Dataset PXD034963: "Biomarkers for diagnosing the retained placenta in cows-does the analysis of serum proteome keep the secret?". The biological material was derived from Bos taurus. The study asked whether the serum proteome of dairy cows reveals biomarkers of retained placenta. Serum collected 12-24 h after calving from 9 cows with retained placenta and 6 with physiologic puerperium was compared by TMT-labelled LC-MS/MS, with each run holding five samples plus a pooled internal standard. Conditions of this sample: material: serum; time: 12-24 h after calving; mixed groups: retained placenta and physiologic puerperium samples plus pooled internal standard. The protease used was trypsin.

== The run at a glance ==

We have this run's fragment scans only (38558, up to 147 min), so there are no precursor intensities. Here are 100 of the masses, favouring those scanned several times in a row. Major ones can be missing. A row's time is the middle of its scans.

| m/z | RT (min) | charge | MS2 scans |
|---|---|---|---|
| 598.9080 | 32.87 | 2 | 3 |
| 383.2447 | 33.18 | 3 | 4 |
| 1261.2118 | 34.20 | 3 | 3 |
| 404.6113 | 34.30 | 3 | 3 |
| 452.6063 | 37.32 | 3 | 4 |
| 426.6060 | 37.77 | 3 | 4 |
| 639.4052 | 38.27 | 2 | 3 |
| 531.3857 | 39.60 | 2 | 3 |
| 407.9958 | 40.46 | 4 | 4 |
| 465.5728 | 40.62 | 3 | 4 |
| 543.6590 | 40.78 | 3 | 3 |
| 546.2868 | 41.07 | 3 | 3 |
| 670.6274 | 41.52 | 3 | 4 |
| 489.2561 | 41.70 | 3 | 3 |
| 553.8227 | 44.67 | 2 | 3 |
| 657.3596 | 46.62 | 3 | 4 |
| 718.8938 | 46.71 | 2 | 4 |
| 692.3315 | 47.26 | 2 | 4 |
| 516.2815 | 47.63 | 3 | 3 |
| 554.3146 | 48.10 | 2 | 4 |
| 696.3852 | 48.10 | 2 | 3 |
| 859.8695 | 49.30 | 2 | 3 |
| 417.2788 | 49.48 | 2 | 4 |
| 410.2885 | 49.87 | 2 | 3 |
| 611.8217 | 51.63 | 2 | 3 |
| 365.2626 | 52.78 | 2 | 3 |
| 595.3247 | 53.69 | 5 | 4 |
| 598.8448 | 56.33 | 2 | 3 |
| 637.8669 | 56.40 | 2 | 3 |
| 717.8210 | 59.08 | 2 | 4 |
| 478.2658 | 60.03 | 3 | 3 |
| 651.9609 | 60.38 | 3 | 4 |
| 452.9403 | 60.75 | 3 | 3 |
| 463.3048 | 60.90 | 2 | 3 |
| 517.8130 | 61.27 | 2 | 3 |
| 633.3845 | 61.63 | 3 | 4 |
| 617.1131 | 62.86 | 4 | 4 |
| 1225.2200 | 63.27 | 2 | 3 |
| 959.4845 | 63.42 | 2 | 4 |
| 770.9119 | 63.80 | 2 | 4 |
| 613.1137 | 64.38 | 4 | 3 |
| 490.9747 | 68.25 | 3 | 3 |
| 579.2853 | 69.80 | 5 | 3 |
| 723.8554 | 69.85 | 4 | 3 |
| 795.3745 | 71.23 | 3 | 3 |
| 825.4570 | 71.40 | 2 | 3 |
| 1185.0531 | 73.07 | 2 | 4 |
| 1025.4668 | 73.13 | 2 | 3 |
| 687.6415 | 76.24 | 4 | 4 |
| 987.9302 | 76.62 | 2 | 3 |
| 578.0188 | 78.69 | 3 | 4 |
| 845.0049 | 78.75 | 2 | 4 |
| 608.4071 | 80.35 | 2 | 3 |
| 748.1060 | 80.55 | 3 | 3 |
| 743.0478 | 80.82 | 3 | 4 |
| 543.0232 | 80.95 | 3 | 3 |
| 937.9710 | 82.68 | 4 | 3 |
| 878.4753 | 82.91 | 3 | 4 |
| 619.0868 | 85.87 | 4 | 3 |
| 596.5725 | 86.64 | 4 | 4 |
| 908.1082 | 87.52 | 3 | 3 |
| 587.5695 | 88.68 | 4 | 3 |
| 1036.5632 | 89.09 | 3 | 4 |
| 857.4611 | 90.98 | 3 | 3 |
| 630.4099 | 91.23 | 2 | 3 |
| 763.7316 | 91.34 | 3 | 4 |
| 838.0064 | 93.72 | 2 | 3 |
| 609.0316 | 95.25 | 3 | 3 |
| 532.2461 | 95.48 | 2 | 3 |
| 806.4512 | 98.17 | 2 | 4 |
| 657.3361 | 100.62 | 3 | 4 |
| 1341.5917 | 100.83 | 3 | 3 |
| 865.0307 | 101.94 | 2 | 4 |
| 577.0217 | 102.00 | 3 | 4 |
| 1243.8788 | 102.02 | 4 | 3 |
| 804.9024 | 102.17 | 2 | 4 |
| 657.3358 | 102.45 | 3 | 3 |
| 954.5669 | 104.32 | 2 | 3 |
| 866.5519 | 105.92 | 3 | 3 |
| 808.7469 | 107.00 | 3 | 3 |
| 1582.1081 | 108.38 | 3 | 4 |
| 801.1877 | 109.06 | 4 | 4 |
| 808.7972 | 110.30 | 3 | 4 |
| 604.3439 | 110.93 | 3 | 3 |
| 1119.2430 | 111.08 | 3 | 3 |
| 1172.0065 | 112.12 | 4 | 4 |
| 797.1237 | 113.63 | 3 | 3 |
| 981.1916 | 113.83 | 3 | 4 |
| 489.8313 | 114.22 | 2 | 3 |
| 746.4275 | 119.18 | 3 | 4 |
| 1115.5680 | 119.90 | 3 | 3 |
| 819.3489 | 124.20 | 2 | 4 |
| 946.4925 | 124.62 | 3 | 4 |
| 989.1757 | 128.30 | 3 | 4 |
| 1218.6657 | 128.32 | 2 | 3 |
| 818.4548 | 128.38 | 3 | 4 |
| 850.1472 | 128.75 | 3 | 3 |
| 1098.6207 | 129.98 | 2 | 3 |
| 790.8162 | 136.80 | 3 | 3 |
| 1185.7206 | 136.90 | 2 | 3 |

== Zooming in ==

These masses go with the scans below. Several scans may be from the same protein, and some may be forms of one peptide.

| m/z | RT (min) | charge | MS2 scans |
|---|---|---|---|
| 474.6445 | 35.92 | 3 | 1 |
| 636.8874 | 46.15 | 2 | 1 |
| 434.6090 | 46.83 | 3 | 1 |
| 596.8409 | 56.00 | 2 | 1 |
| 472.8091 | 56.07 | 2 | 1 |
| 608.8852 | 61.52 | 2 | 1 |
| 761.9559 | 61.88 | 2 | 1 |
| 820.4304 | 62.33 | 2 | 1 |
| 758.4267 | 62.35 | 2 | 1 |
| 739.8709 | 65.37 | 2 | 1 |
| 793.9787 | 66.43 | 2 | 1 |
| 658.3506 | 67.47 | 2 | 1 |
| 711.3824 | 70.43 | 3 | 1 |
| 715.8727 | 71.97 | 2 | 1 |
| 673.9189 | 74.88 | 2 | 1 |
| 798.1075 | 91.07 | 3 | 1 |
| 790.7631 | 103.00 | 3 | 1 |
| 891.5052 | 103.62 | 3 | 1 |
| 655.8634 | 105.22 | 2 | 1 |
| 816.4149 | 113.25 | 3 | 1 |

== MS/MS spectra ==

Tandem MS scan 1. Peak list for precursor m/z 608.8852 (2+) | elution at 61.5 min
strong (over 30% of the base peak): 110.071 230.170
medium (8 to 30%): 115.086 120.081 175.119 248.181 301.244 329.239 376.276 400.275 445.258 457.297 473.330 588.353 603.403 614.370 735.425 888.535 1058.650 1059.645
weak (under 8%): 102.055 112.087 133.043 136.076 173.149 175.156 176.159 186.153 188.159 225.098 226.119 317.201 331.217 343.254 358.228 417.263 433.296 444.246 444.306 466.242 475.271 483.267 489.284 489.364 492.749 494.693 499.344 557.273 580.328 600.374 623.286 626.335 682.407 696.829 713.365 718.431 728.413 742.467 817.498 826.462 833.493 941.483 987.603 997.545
Hits:
#1 (+229.16)-VAVDNIK(+229.16) (confidence 99%)
Interpreted peaks: [(376.276, "y1"), (489.364, "y2"), (603.403, "y3"), (718.431, "y4"), (817.498, "y5"), (888.535, "y6"), (329.239, "b1"), (400.275, "b2"), (499.344, "b3"), (614.370, "b4"), (728.413, "b5"), (301.244, "a1"), (600.374, "precursor-NH3++"), (230.170, "intact tag")]

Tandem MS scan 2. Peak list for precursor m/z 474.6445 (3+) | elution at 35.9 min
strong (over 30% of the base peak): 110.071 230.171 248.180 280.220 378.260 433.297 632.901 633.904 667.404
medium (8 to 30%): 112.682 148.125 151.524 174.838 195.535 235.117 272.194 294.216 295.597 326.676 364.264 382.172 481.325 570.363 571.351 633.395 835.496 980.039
Hits:
#1 (+229.16)-K(+229.16)PAPHGK(+229.16) (confidence 95%)
Interpreted peaks: [(433.297, "y2"), (667.404, "y4"), (835.496, "y6"), (294.216, "b1++"), (378.260, "b3++"), (110.071, "imm(H)"), (230.171, "intact tag")]

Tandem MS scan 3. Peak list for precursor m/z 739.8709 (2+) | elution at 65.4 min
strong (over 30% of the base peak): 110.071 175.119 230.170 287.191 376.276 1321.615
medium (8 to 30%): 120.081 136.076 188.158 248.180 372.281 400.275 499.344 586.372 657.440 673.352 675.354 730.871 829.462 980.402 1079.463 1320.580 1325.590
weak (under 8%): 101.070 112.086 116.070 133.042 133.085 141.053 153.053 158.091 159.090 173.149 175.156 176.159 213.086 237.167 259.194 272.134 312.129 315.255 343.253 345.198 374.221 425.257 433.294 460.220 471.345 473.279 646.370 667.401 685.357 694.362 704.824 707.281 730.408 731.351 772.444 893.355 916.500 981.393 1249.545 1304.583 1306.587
Hits:
#1 (+229.16)-GIVSWGSGC(+57.02)GNR (confidence 99%)
Interpreted peaks: [(175.119, "y1"), (707.281, "y7"), (893.355, "y8"), (980.402, "y9"), (1079.463, "y10"), (287.191, "b1"), (400.275, "b2"), (499.344, "b3"), (586.372, "b4"), (772.444, "b5"), (829.462, "b6"), (916.500, "b7"), (158.091, "y1-NH3"), (272.134, "y2-NH3"), (259.194, "a1"), (372.281, "a2"), (471.345, "a3"), (730.871, "precursor-H2O++"), (731.351, "precursor-NH3++"), (112.086, "imm(R-NH3)"), (133.042, "imm(C(cam))"), (159.090, "imm(W)"), (230.170, "intact tag")]

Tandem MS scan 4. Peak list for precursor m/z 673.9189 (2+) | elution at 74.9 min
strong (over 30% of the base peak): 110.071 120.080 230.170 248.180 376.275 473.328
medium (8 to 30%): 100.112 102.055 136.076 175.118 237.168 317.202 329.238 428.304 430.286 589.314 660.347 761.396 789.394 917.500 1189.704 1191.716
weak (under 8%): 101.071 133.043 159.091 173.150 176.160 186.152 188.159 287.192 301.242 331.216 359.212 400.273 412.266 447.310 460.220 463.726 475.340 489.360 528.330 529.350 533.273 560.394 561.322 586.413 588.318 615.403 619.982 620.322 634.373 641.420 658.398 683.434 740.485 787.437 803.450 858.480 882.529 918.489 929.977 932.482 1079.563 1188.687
Hits:
#1 (+229.16)-SLVEEALK(+229.16) (confidence 90%)
Interpreted peaks: [(376.275, "y1"), (489.360, "y2"), (560.394, "y3"), (317.202, "b1"), (430.286, "b2"), (529.350, "b3"), (658.398, "b4"), (787.437, "b5"), (858.480, "b6"), (102.055, "imm(E)"), (230.170, "intact tag")]

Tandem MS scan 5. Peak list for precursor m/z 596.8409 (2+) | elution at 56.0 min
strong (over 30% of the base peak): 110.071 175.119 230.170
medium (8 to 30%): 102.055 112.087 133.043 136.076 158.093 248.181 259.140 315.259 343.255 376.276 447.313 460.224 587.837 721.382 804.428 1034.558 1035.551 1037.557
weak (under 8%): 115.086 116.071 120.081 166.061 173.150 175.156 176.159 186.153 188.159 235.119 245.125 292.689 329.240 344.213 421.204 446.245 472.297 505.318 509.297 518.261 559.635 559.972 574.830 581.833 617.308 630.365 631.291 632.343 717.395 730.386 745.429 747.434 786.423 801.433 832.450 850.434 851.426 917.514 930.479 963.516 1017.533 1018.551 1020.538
Hits:
#1 (+229.16)-LEGTSSLTR (confidence 99%)
Interpreted peaks: [(175.119, "y1"), (721.382, "y7"), (850.434, "y8"), (343.255, "b1"), (472.297, "b2"), (630.365, "b4"), (717.395, "b5"), (804.428, "b6"), (917.514, "b7"), (1018.551, "b8"), (158.093, "y1-NH3"), (259.140, "y2-NH3"), (786.423, "b6-H2O"), (315.259, "a1"), (587.837, "precursor-H2O++"), (102.055, "imm(E)"), (112.087, "imm(R-NH3)"), (230.170, "intact tag")]

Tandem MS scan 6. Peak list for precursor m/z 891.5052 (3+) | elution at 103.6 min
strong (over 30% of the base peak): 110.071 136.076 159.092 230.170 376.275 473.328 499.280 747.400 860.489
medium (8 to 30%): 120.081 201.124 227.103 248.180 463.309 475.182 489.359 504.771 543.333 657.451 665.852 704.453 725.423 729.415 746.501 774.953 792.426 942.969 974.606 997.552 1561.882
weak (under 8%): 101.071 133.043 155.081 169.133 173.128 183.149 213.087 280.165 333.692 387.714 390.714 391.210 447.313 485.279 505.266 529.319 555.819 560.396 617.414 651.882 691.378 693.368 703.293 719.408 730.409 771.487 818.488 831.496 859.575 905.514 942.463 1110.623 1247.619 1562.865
Hits:
#1 (+229.16)-TLSSELHIPDFDIDLGTVLK(+229.16) isolated at M+1 (confidence 90%)
Interpreted peaks: [(376.275, "y1"), (489.359, "y2"), (746.501, "y5"), (859.575, "y6"), (974.606, "y7"), (1561.882, "y12"), (747.400, "b5"), (860.489, "b6"), (997.552, "b7"), (499.280, "b7++"), (1110.623, "b8"), (555.819, "b8++"), (719.408, "a5"), (173.128, "int. LS-CO"), (201.124, "int. LS"), (213.087, "int. PD"), (475.182, "int. PDFD"), (703.293, "int. PDFDID"), (110.071, "imm(H)"), (120.081, "imm(F)"), (230.170, "intact tag")]

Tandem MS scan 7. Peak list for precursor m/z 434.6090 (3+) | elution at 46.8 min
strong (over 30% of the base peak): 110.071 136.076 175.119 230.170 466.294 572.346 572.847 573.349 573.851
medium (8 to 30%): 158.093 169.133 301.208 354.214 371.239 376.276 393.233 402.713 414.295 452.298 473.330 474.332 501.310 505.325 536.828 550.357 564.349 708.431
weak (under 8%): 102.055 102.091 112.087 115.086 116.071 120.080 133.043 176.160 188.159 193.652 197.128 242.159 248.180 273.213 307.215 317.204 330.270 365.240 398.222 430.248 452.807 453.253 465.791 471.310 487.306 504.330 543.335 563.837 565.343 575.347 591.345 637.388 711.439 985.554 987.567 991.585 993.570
Hits:
#1 (+229.16)-AIC(+57.02)K(+229.16)PVR (confidence 85%)
Interpreted peaks: [(175.119, "y1"), (371.239, "y3"), (501.310, "y6++"), (301.208, "b1"), (414.295, "b2"), (466.294, "b4++"), (564.349, "b6++"), (158.093, "y1-NH3"), (354.214, "y3-NH3"), (273.213, "a1"), (112.087, "imm(R-NH3)"), (133.043, "imm(C(cam))"), (230.170, "intact tag")]

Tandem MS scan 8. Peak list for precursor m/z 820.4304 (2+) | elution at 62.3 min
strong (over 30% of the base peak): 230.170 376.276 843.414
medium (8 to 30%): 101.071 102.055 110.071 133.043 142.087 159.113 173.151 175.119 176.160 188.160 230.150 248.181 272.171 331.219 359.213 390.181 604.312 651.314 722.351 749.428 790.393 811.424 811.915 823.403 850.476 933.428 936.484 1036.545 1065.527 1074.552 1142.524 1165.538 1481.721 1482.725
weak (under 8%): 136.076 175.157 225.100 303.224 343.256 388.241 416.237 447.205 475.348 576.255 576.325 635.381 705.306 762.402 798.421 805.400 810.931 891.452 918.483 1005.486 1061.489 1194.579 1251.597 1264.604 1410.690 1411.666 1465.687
Hits:
#1 (+229.16)-TGSEWTNC(+57.02)VK(+229.16) (confidence 99%)
Interpreted peaks: [(376.276, "y1"), (475.348, "y2"), (635.381, "y3"), (749.428, "y4"), (850.476, "y5"), (1036.545, "y6"), (331.219, "b1"), (388.241, "b2"), (604.312, "b4"), (790.393, "b5"), (891.452, "b6"), (1005.486, "b7"), (1264.604, "b9"), (303.224, "a1"), (576.325, "a4"), (762.402, "a5"), (811.424, "precursor-H2O++"), (811.915, "precursor-NH3++"), (102.055, "imm(E)"), (133.043, "imm(C(cam))"), (230.170, "intact tag")]

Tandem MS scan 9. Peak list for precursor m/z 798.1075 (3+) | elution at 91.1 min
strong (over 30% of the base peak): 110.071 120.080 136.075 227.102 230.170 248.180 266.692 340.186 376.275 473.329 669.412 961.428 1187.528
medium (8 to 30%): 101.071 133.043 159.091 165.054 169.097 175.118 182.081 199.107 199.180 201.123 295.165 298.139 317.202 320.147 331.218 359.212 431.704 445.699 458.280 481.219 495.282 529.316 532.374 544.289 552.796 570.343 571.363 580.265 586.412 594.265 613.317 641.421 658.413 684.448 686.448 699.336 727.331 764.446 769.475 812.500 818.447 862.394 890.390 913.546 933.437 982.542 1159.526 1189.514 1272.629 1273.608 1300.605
Hits:
#1 (+229.16)-EVLLQTFLDDTSPGDK(+229.16)R (confidence 99%)
Interpreted peaks: [(175.118, "y1"), (532.374, "y2"), (266.692, "y2++"), (495.282, "y7++"), (552.796, "y8++"), (359.212, "b1"), (458.280, "b2"), (571.363, "b3"), (684.448, "b4"), (812.500, "b5"), (913.546, "b6"), (331.218, "a1"), (101.071, "imm(Q)"), (120.080, "imm(F)"), (230.170, "intact tag")]

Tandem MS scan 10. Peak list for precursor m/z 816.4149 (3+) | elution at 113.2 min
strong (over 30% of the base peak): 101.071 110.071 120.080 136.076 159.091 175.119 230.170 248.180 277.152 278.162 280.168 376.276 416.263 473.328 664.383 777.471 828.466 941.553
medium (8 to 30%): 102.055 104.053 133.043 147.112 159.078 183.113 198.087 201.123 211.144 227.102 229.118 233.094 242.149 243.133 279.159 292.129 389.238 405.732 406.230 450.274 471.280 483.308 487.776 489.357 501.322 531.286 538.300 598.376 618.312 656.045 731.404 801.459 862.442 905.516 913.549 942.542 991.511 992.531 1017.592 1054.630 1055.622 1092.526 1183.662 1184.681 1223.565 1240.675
Hits:
#1 (+229.16)-ALSYLQSTMMTEMLSDLQR (confidence 99%)
Interpreted peaks: [(175.119, "y1"), (416.263, "y3"), (531.286, "y4"), (618.312, "y5"), (731.404, "y6"), (862.442, "y7"), (1092.526, "y9"), (1223.565, "y10"), (501.322, "b3"), (664.383, "b4"), (777.471, "b5"), (905.516, "b6"), (483.308, "b3-H2O"), (473.328, "a3"), (101.071, "imm(Q)"), (102.055, "imm(E)"), (104.053, "imm(M)"), (136.076, "imm(Y)"), (230.170, "intact tag")]

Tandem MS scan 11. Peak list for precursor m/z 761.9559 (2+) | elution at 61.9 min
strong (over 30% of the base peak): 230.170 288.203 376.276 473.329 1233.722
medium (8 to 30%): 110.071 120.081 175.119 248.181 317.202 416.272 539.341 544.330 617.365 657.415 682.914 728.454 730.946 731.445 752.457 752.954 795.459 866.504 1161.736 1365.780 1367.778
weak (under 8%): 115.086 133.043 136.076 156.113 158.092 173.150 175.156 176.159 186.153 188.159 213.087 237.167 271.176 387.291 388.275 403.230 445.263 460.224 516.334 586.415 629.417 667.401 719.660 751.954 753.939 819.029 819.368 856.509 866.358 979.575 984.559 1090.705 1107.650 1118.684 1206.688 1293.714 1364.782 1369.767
Hits:
#1 (+229.16)-SVQLAQQYK(+229.16) (confidence 99%)
Interpreted peaks: [(376.276, "y1"), (539.341, "y2"), (667.401, "y3"), (795.459, "y4"), (866.504, "y5"), (979.575, "y6"), (1107.650, "y7"), (1206.688, "y8"), (317.202, "b1"), (416.272, "b2"), (544.330, "b3"), (657.415, "b4"), (728.454, "b5"), (856.509, "b6"), (984.559, "b7"), (388.275, "a2"), (516.334, "a3"), (629.417, "a4"), (752.954, "precursor-H2O++"), (136.076, "imm(Y)"), (230.170, "intact tag")]

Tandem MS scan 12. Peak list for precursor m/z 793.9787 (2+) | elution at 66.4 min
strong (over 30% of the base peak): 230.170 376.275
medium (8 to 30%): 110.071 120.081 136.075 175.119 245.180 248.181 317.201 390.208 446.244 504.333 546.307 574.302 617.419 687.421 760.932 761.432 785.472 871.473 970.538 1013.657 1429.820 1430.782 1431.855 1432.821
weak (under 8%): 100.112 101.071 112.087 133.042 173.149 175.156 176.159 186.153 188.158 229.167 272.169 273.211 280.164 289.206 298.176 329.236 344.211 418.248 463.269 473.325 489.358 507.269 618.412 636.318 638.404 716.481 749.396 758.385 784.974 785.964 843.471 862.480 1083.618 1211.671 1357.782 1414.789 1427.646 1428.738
Hits:
#1 (+229.16)-SEQPSLVIQK(+229.16) (confidence 99%)
Interpreted peaks: [(376.275, "y1"), (504.333, "y2"), (617.419, "y3"), (716.481, "y4"), (1013.657, "y7"), (317.201, "b1"), (446.244, "b2"), (574.302, "b3"), (758.385, "b5"), (871.473, "b6"), (970.538, "b7"), (1083.618, "b8"), (1211.671, "b9"), (289.206, "a1"), (418.248, "a2"), (546.307, "a3"), (843.471, "a6"), (784.974, "precursor-H2O++"), (785.472, "precursor-NH3++"), (280.164, "int. PSL-H2O"), (298.176, "int. PSL"), (101.071, "imm(Q)"), (230.170, "intact tag")]

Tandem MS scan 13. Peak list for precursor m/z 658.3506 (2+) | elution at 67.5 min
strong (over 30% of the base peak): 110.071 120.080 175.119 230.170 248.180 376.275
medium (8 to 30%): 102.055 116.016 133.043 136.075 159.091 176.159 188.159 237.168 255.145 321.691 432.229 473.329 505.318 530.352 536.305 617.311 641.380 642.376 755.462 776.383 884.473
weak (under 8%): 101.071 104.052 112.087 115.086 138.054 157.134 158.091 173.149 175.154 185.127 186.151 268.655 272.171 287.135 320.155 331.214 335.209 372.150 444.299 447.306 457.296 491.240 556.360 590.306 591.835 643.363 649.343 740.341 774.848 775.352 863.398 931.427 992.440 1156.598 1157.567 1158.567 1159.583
Hits:
#1 (+229.16)-SN(+0.98)GQWQIPR (confidence 60%)
Interpreted peaks: [(175.119, "y1"), (272.171, "y2"), (884.473, "y7"), (432.229, "b2"), (617.311, "b4"), (158.091, "y1-NH3"), (255.145, "y2-NH3"), (649.343, "precursor-H2O++"), (101.071, "imm(Q)"), (112.087, "imm(R-NH3)"), (159.091, "imm(W)"), (230.170, "intact tag")]

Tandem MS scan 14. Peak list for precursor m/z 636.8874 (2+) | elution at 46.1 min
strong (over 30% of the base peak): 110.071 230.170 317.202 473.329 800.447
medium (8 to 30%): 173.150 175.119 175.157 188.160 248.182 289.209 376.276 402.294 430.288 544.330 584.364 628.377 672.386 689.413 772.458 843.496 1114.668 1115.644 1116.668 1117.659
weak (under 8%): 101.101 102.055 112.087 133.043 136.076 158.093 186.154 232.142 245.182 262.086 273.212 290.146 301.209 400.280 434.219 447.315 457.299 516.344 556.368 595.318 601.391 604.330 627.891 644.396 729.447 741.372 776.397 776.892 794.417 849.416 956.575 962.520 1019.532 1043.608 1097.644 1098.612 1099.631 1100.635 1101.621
Hits:
#1 (+229.16)-SLNQQPK(+229.16) (confidence 99%)
Interpreted peaks: [(376.276, "y1"), (473.329, "y2"), (601.391, "y3"), (729.447, "y4"), (843.496, "y5"), (956.575, "y6"), (317.202, "b1"), (430.288, "b2"), (544.330, "b3"), (672.386, "b4"), (800.447, "b5"), (584.364, "y3-NH3"), (289.209, "a1"), (402.294, "a2"), (644.396, "a4"), (628.377, "precursor-NH3++"), (230.170, "intact tag")]

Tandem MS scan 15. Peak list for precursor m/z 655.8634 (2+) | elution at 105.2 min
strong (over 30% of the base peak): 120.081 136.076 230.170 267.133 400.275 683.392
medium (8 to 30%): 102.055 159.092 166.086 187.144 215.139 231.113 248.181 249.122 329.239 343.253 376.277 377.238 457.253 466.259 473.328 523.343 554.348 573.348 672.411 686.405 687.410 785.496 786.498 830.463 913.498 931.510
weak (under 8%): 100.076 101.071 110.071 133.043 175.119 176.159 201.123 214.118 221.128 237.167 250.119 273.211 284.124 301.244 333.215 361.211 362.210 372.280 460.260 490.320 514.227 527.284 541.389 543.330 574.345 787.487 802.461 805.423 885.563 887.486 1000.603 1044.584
Hits:
#1 (+229.16)-VAPGEFTITF (confidence 99%)
Interpreted peaks: [(166.086, "y1"), (267.133, "y2"), (329.239, "b1"), (400.275, "b2"), (554.348, "b4"), (683.392, "b5"), (830.463, "b6"), (931.510, "b7"), (1044.584, "b8"), (249.122, "y2-H2O"), (362.210, "y3-H2O"), (913.498, "b7-H2O"), (301.244, "a1"), (372.280, "a2"), (802.461, "a6"), (187.144, "int. TI-CO"), (215.139, "int. TI"), (284.124, "int. PGE"), (102.055, "imm(E)"), (120.081, "imm(F)"), (230.170, "intact tag")]

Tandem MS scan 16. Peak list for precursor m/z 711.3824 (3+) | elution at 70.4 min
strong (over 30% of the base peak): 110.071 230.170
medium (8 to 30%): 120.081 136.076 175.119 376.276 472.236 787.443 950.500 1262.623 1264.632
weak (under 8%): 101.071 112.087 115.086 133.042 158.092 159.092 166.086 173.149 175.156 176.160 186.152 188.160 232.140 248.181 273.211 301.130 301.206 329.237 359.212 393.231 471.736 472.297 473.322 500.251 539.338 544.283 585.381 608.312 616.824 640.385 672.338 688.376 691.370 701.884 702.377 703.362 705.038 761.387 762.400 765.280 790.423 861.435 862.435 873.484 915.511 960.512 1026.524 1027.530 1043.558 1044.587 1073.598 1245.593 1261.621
Hits:
#1 (+229.16)-EIISDYHQQFTYK(+229.16) isolated at M+2 (confidence 99%)
Interpreted peaks: [(376.276, "y1"), (539.338, "y2"), (640.385, "y3"), (915.511, "y5"), (1043.558, "y6"), (359.212, "b1"), (472.297, "b2"), (585.381, "b3"), (787.443, "b5"), (950.500, "b6"), (544.283, "b7++"), (608.312, "b8++"), (672.338, "b9++"), (705.038, "precursor-NH3+++"), (301.130, "int. YH"), (101.071, "imm(Q)"), (110.071, "imm(H)"), (120.081, "imm(F)"), (136.076, "imm(Y)"), (230.170, "intact tag")]

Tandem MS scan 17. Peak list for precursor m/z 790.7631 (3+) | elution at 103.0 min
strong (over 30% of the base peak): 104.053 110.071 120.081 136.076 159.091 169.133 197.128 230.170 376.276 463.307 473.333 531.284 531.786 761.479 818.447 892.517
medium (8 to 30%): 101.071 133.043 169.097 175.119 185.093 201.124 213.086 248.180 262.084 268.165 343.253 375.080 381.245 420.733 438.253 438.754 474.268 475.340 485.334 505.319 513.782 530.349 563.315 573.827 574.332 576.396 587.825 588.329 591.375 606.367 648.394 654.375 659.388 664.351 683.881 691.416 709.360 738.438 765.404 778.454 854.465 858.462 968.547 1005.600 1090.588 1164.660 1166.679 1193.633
Hits:
#1 (+229.16)-LAAYLMLMGSPSQSDISK(+229.16) (confidence 99%)
Interpreted peaks: [(376.276, "y1"), (463.307, "y2"), (576.396, "y3"), (691.416, "y4"), (778.454, "y5"), (1090.588, "y8"), (343.253, "b1"), (485.334, "b3"), (648.394, "b4"), (761.479, "b5"), (892.517, "b6"), (1005.600, "b7"), (101.071, "imm(Q)"), (104.053, "imm(M)"), (136.076, "imm(Y)"), (230.170, "intact tag")]

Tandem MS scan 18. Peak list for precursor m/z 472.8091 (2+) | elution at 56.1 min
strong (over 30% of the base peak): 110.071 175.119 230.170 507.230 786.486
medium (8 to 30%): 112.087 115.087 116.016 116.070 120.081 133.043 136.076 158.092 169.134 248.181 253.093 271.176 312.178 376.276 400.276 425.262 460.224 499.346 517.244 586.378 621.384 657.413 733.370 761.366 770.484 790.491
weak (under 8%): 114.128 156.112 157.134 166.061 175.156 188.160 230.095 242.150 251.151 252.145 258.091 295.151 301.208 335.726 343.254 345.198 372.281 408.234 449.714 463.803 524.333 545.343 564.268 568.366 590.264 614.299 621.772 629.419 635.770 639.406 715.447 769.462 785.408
Hits: unassigned
Some peaks fit a peptide that may have been co-isolated: (+229.16)-DDGPFHDPC(+57.02)PVIHR, charge 4, m/z 473.48; its peaks: y1 175.119, y2 312.178, y3 425.262, b2 460.224, b3 517.244, y4 524.333, b4 614.299, y5 621.384, b5 761.366

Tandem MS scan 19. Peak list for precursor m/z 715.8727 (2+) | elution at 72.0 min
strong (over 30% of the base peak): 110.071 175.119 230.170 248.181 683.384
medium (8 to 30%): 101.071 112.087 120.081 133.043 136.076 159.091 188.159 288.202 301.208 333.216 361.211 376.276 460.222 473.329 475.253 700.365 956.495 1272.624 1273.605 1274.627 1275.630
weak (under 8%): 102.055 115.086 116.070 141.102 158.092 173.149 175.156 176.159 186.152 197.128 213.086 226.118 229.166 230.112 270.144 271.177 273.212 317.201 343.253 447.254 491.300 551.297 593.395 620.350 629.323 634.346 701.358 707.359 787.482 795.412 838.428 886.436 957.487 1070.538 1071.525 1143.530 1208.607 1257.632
Hits:
#1 (+229.16)-MNPGAWQEIR (confidence 99%)
Interpreted peaks: [(175.119, "y1"), (288.202, "y2"), (956.495, "y8"), (1070.538, "y9"), (361.211, "b1"), (475.253, "b2"), (629.323, "b4"), (700.365, "b5"), (886.436, "b6"), (1143.530, "b8"), (158.092, "y1-NH3"), (271.177, "y2-NH3"), (333.216, "a1"), (447.254, "a2"), (707.359, "precursor-NH3++"), (226.118, "int. PGA"), (101.071, "imm(Q)"), (102.055, "imm(E)"), (112.087, "imm(R-NH3)"), (159.091, "imm(W)"), (230.170, "intact tag")]

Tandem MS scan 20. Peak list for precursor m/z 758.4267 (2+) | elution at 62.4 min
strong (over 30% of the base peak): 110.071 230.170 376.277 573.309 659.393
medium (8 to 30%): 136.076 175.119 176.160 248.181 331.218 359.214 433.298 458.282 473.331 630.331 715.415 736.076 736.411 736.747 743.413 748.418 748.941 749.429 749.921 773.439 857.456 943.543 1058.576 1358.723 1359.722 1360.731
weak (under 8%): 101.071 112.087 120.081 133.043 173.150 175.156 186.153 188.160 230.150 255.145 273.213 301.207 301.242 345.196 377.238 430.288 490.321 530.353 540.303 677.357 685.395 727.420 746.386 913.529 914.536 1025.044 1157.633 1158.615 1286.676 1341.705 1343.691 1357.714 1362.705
Hits:
#1 (+229.16)-EVDGLNPEGK(+229.16) (confidence 99%)
Interpreted peaks: [(376.277, "y1"), (433.298, "y2"), (659.393, "y4"), (773.439, "y5"), (943.543, "y7"), (1058.576, "y8"), (1157.633, "y9"), (359.214, "b1"), (458.282, "b2"), (573.309, "b3"), (630.331, "b4"), (743.413, "b5"), (857.456, "b6"), (331.218, "a1"), (430.288, "a2"), (715.415, "a5"), (230.170, "intact tag")]

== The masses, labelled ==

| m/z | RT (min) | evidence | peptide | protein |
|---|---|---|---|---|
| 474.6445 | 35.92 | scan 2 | (+229.16)-K(+229.16)PAPHGK(+229.16) | C2 |
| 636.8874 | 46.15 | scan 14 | (+229.16)-SLNQQPK(+229.16) | APOB |
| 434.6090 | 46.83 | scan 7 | (+229.16)-AIC(+57.02)K(+229.16)PVR | C2 |
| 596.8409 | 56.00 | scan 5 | (+229.16)-LEGTSSLTR | APOB |
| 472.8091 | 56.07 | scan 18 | no label | - |
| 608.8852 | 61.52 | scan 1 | (+229.16)-VAVDNIK(+229.16) | C2 |
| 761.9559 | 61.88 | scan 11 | (+229.16)-SVQLAQQYK(+229.16) | APOB |
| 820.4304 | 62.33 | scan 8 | (+229.16)-TGSEWTNC(+57.02)VK(+229.16) | C2 |
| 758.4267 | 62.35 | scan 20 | (+229.16)-EVDGLNPEGK(+229.16) | APOB |
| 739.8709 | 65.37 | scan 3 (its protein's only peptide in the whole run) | (+229.16)-GIVSWGSGC(+57.02)GNR | F12 (rests on one peptide) |
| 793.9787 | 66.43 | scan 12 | (+229.16)-SEQPSLVIQK(+229.16) | APOB |
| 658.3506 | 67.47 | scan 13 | (+229.16)-SN(+0.98)GQWQIPR (uncertain) | C2, if the peptide is right |
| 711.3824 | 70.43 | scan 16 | (+229.16)-EIISDYHQQFTYK(+229.16) isolated at M+2 | APOB |
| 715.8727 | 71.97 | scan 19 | (+229.16)-MNPGAWQEIR | C2 |
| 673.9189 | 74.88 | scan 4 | (+229.16)-SLVEEALK(+229.16) | APOB |
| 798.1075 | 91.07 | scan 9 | (+229.16)-EVLLQTFLDDTSPGDK(+229.16)R | APOB |
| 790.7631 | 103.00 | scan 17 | (+229.16)-LAAYLMLMGSPSQSDISK(+229.16) | APOB |
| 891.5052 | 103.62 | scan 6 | (+229.16)-TLSSELHIPDFDIDLGTVLK(+229.16) isolated at M+1 | APOB |
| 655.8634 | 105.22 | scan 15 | (+229.16)-VAPGEFTITF | APOB |
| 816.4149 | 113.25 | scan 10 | (+229.16)-ALSYLQSTMMTEMLSDLQR | APOB |

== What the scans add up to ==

- Scans 1, 2, 7, 8 and 19: 5 peptides of Complement C2 (C2, Q3SYW2). These scans cover residues 82-88, 360-369, 388-394, 632-641 and 715-721 of its 750 residues. Scan 13 may belong here too.
- Scans 4, 5, 6, 9, 10, 11, 12, 14, 15, 16, 17 and 20: 12 peptides of Apolipoprotein B (APOB, E1BNR0). These scans cover residues 98-107, 513-522, 539-573, 610-617, 1056-1075, 2352-2360, 3229-3235, 3373-3381, 4285-4303, 4488-4500 and 4558-4567 of its 4567 residues.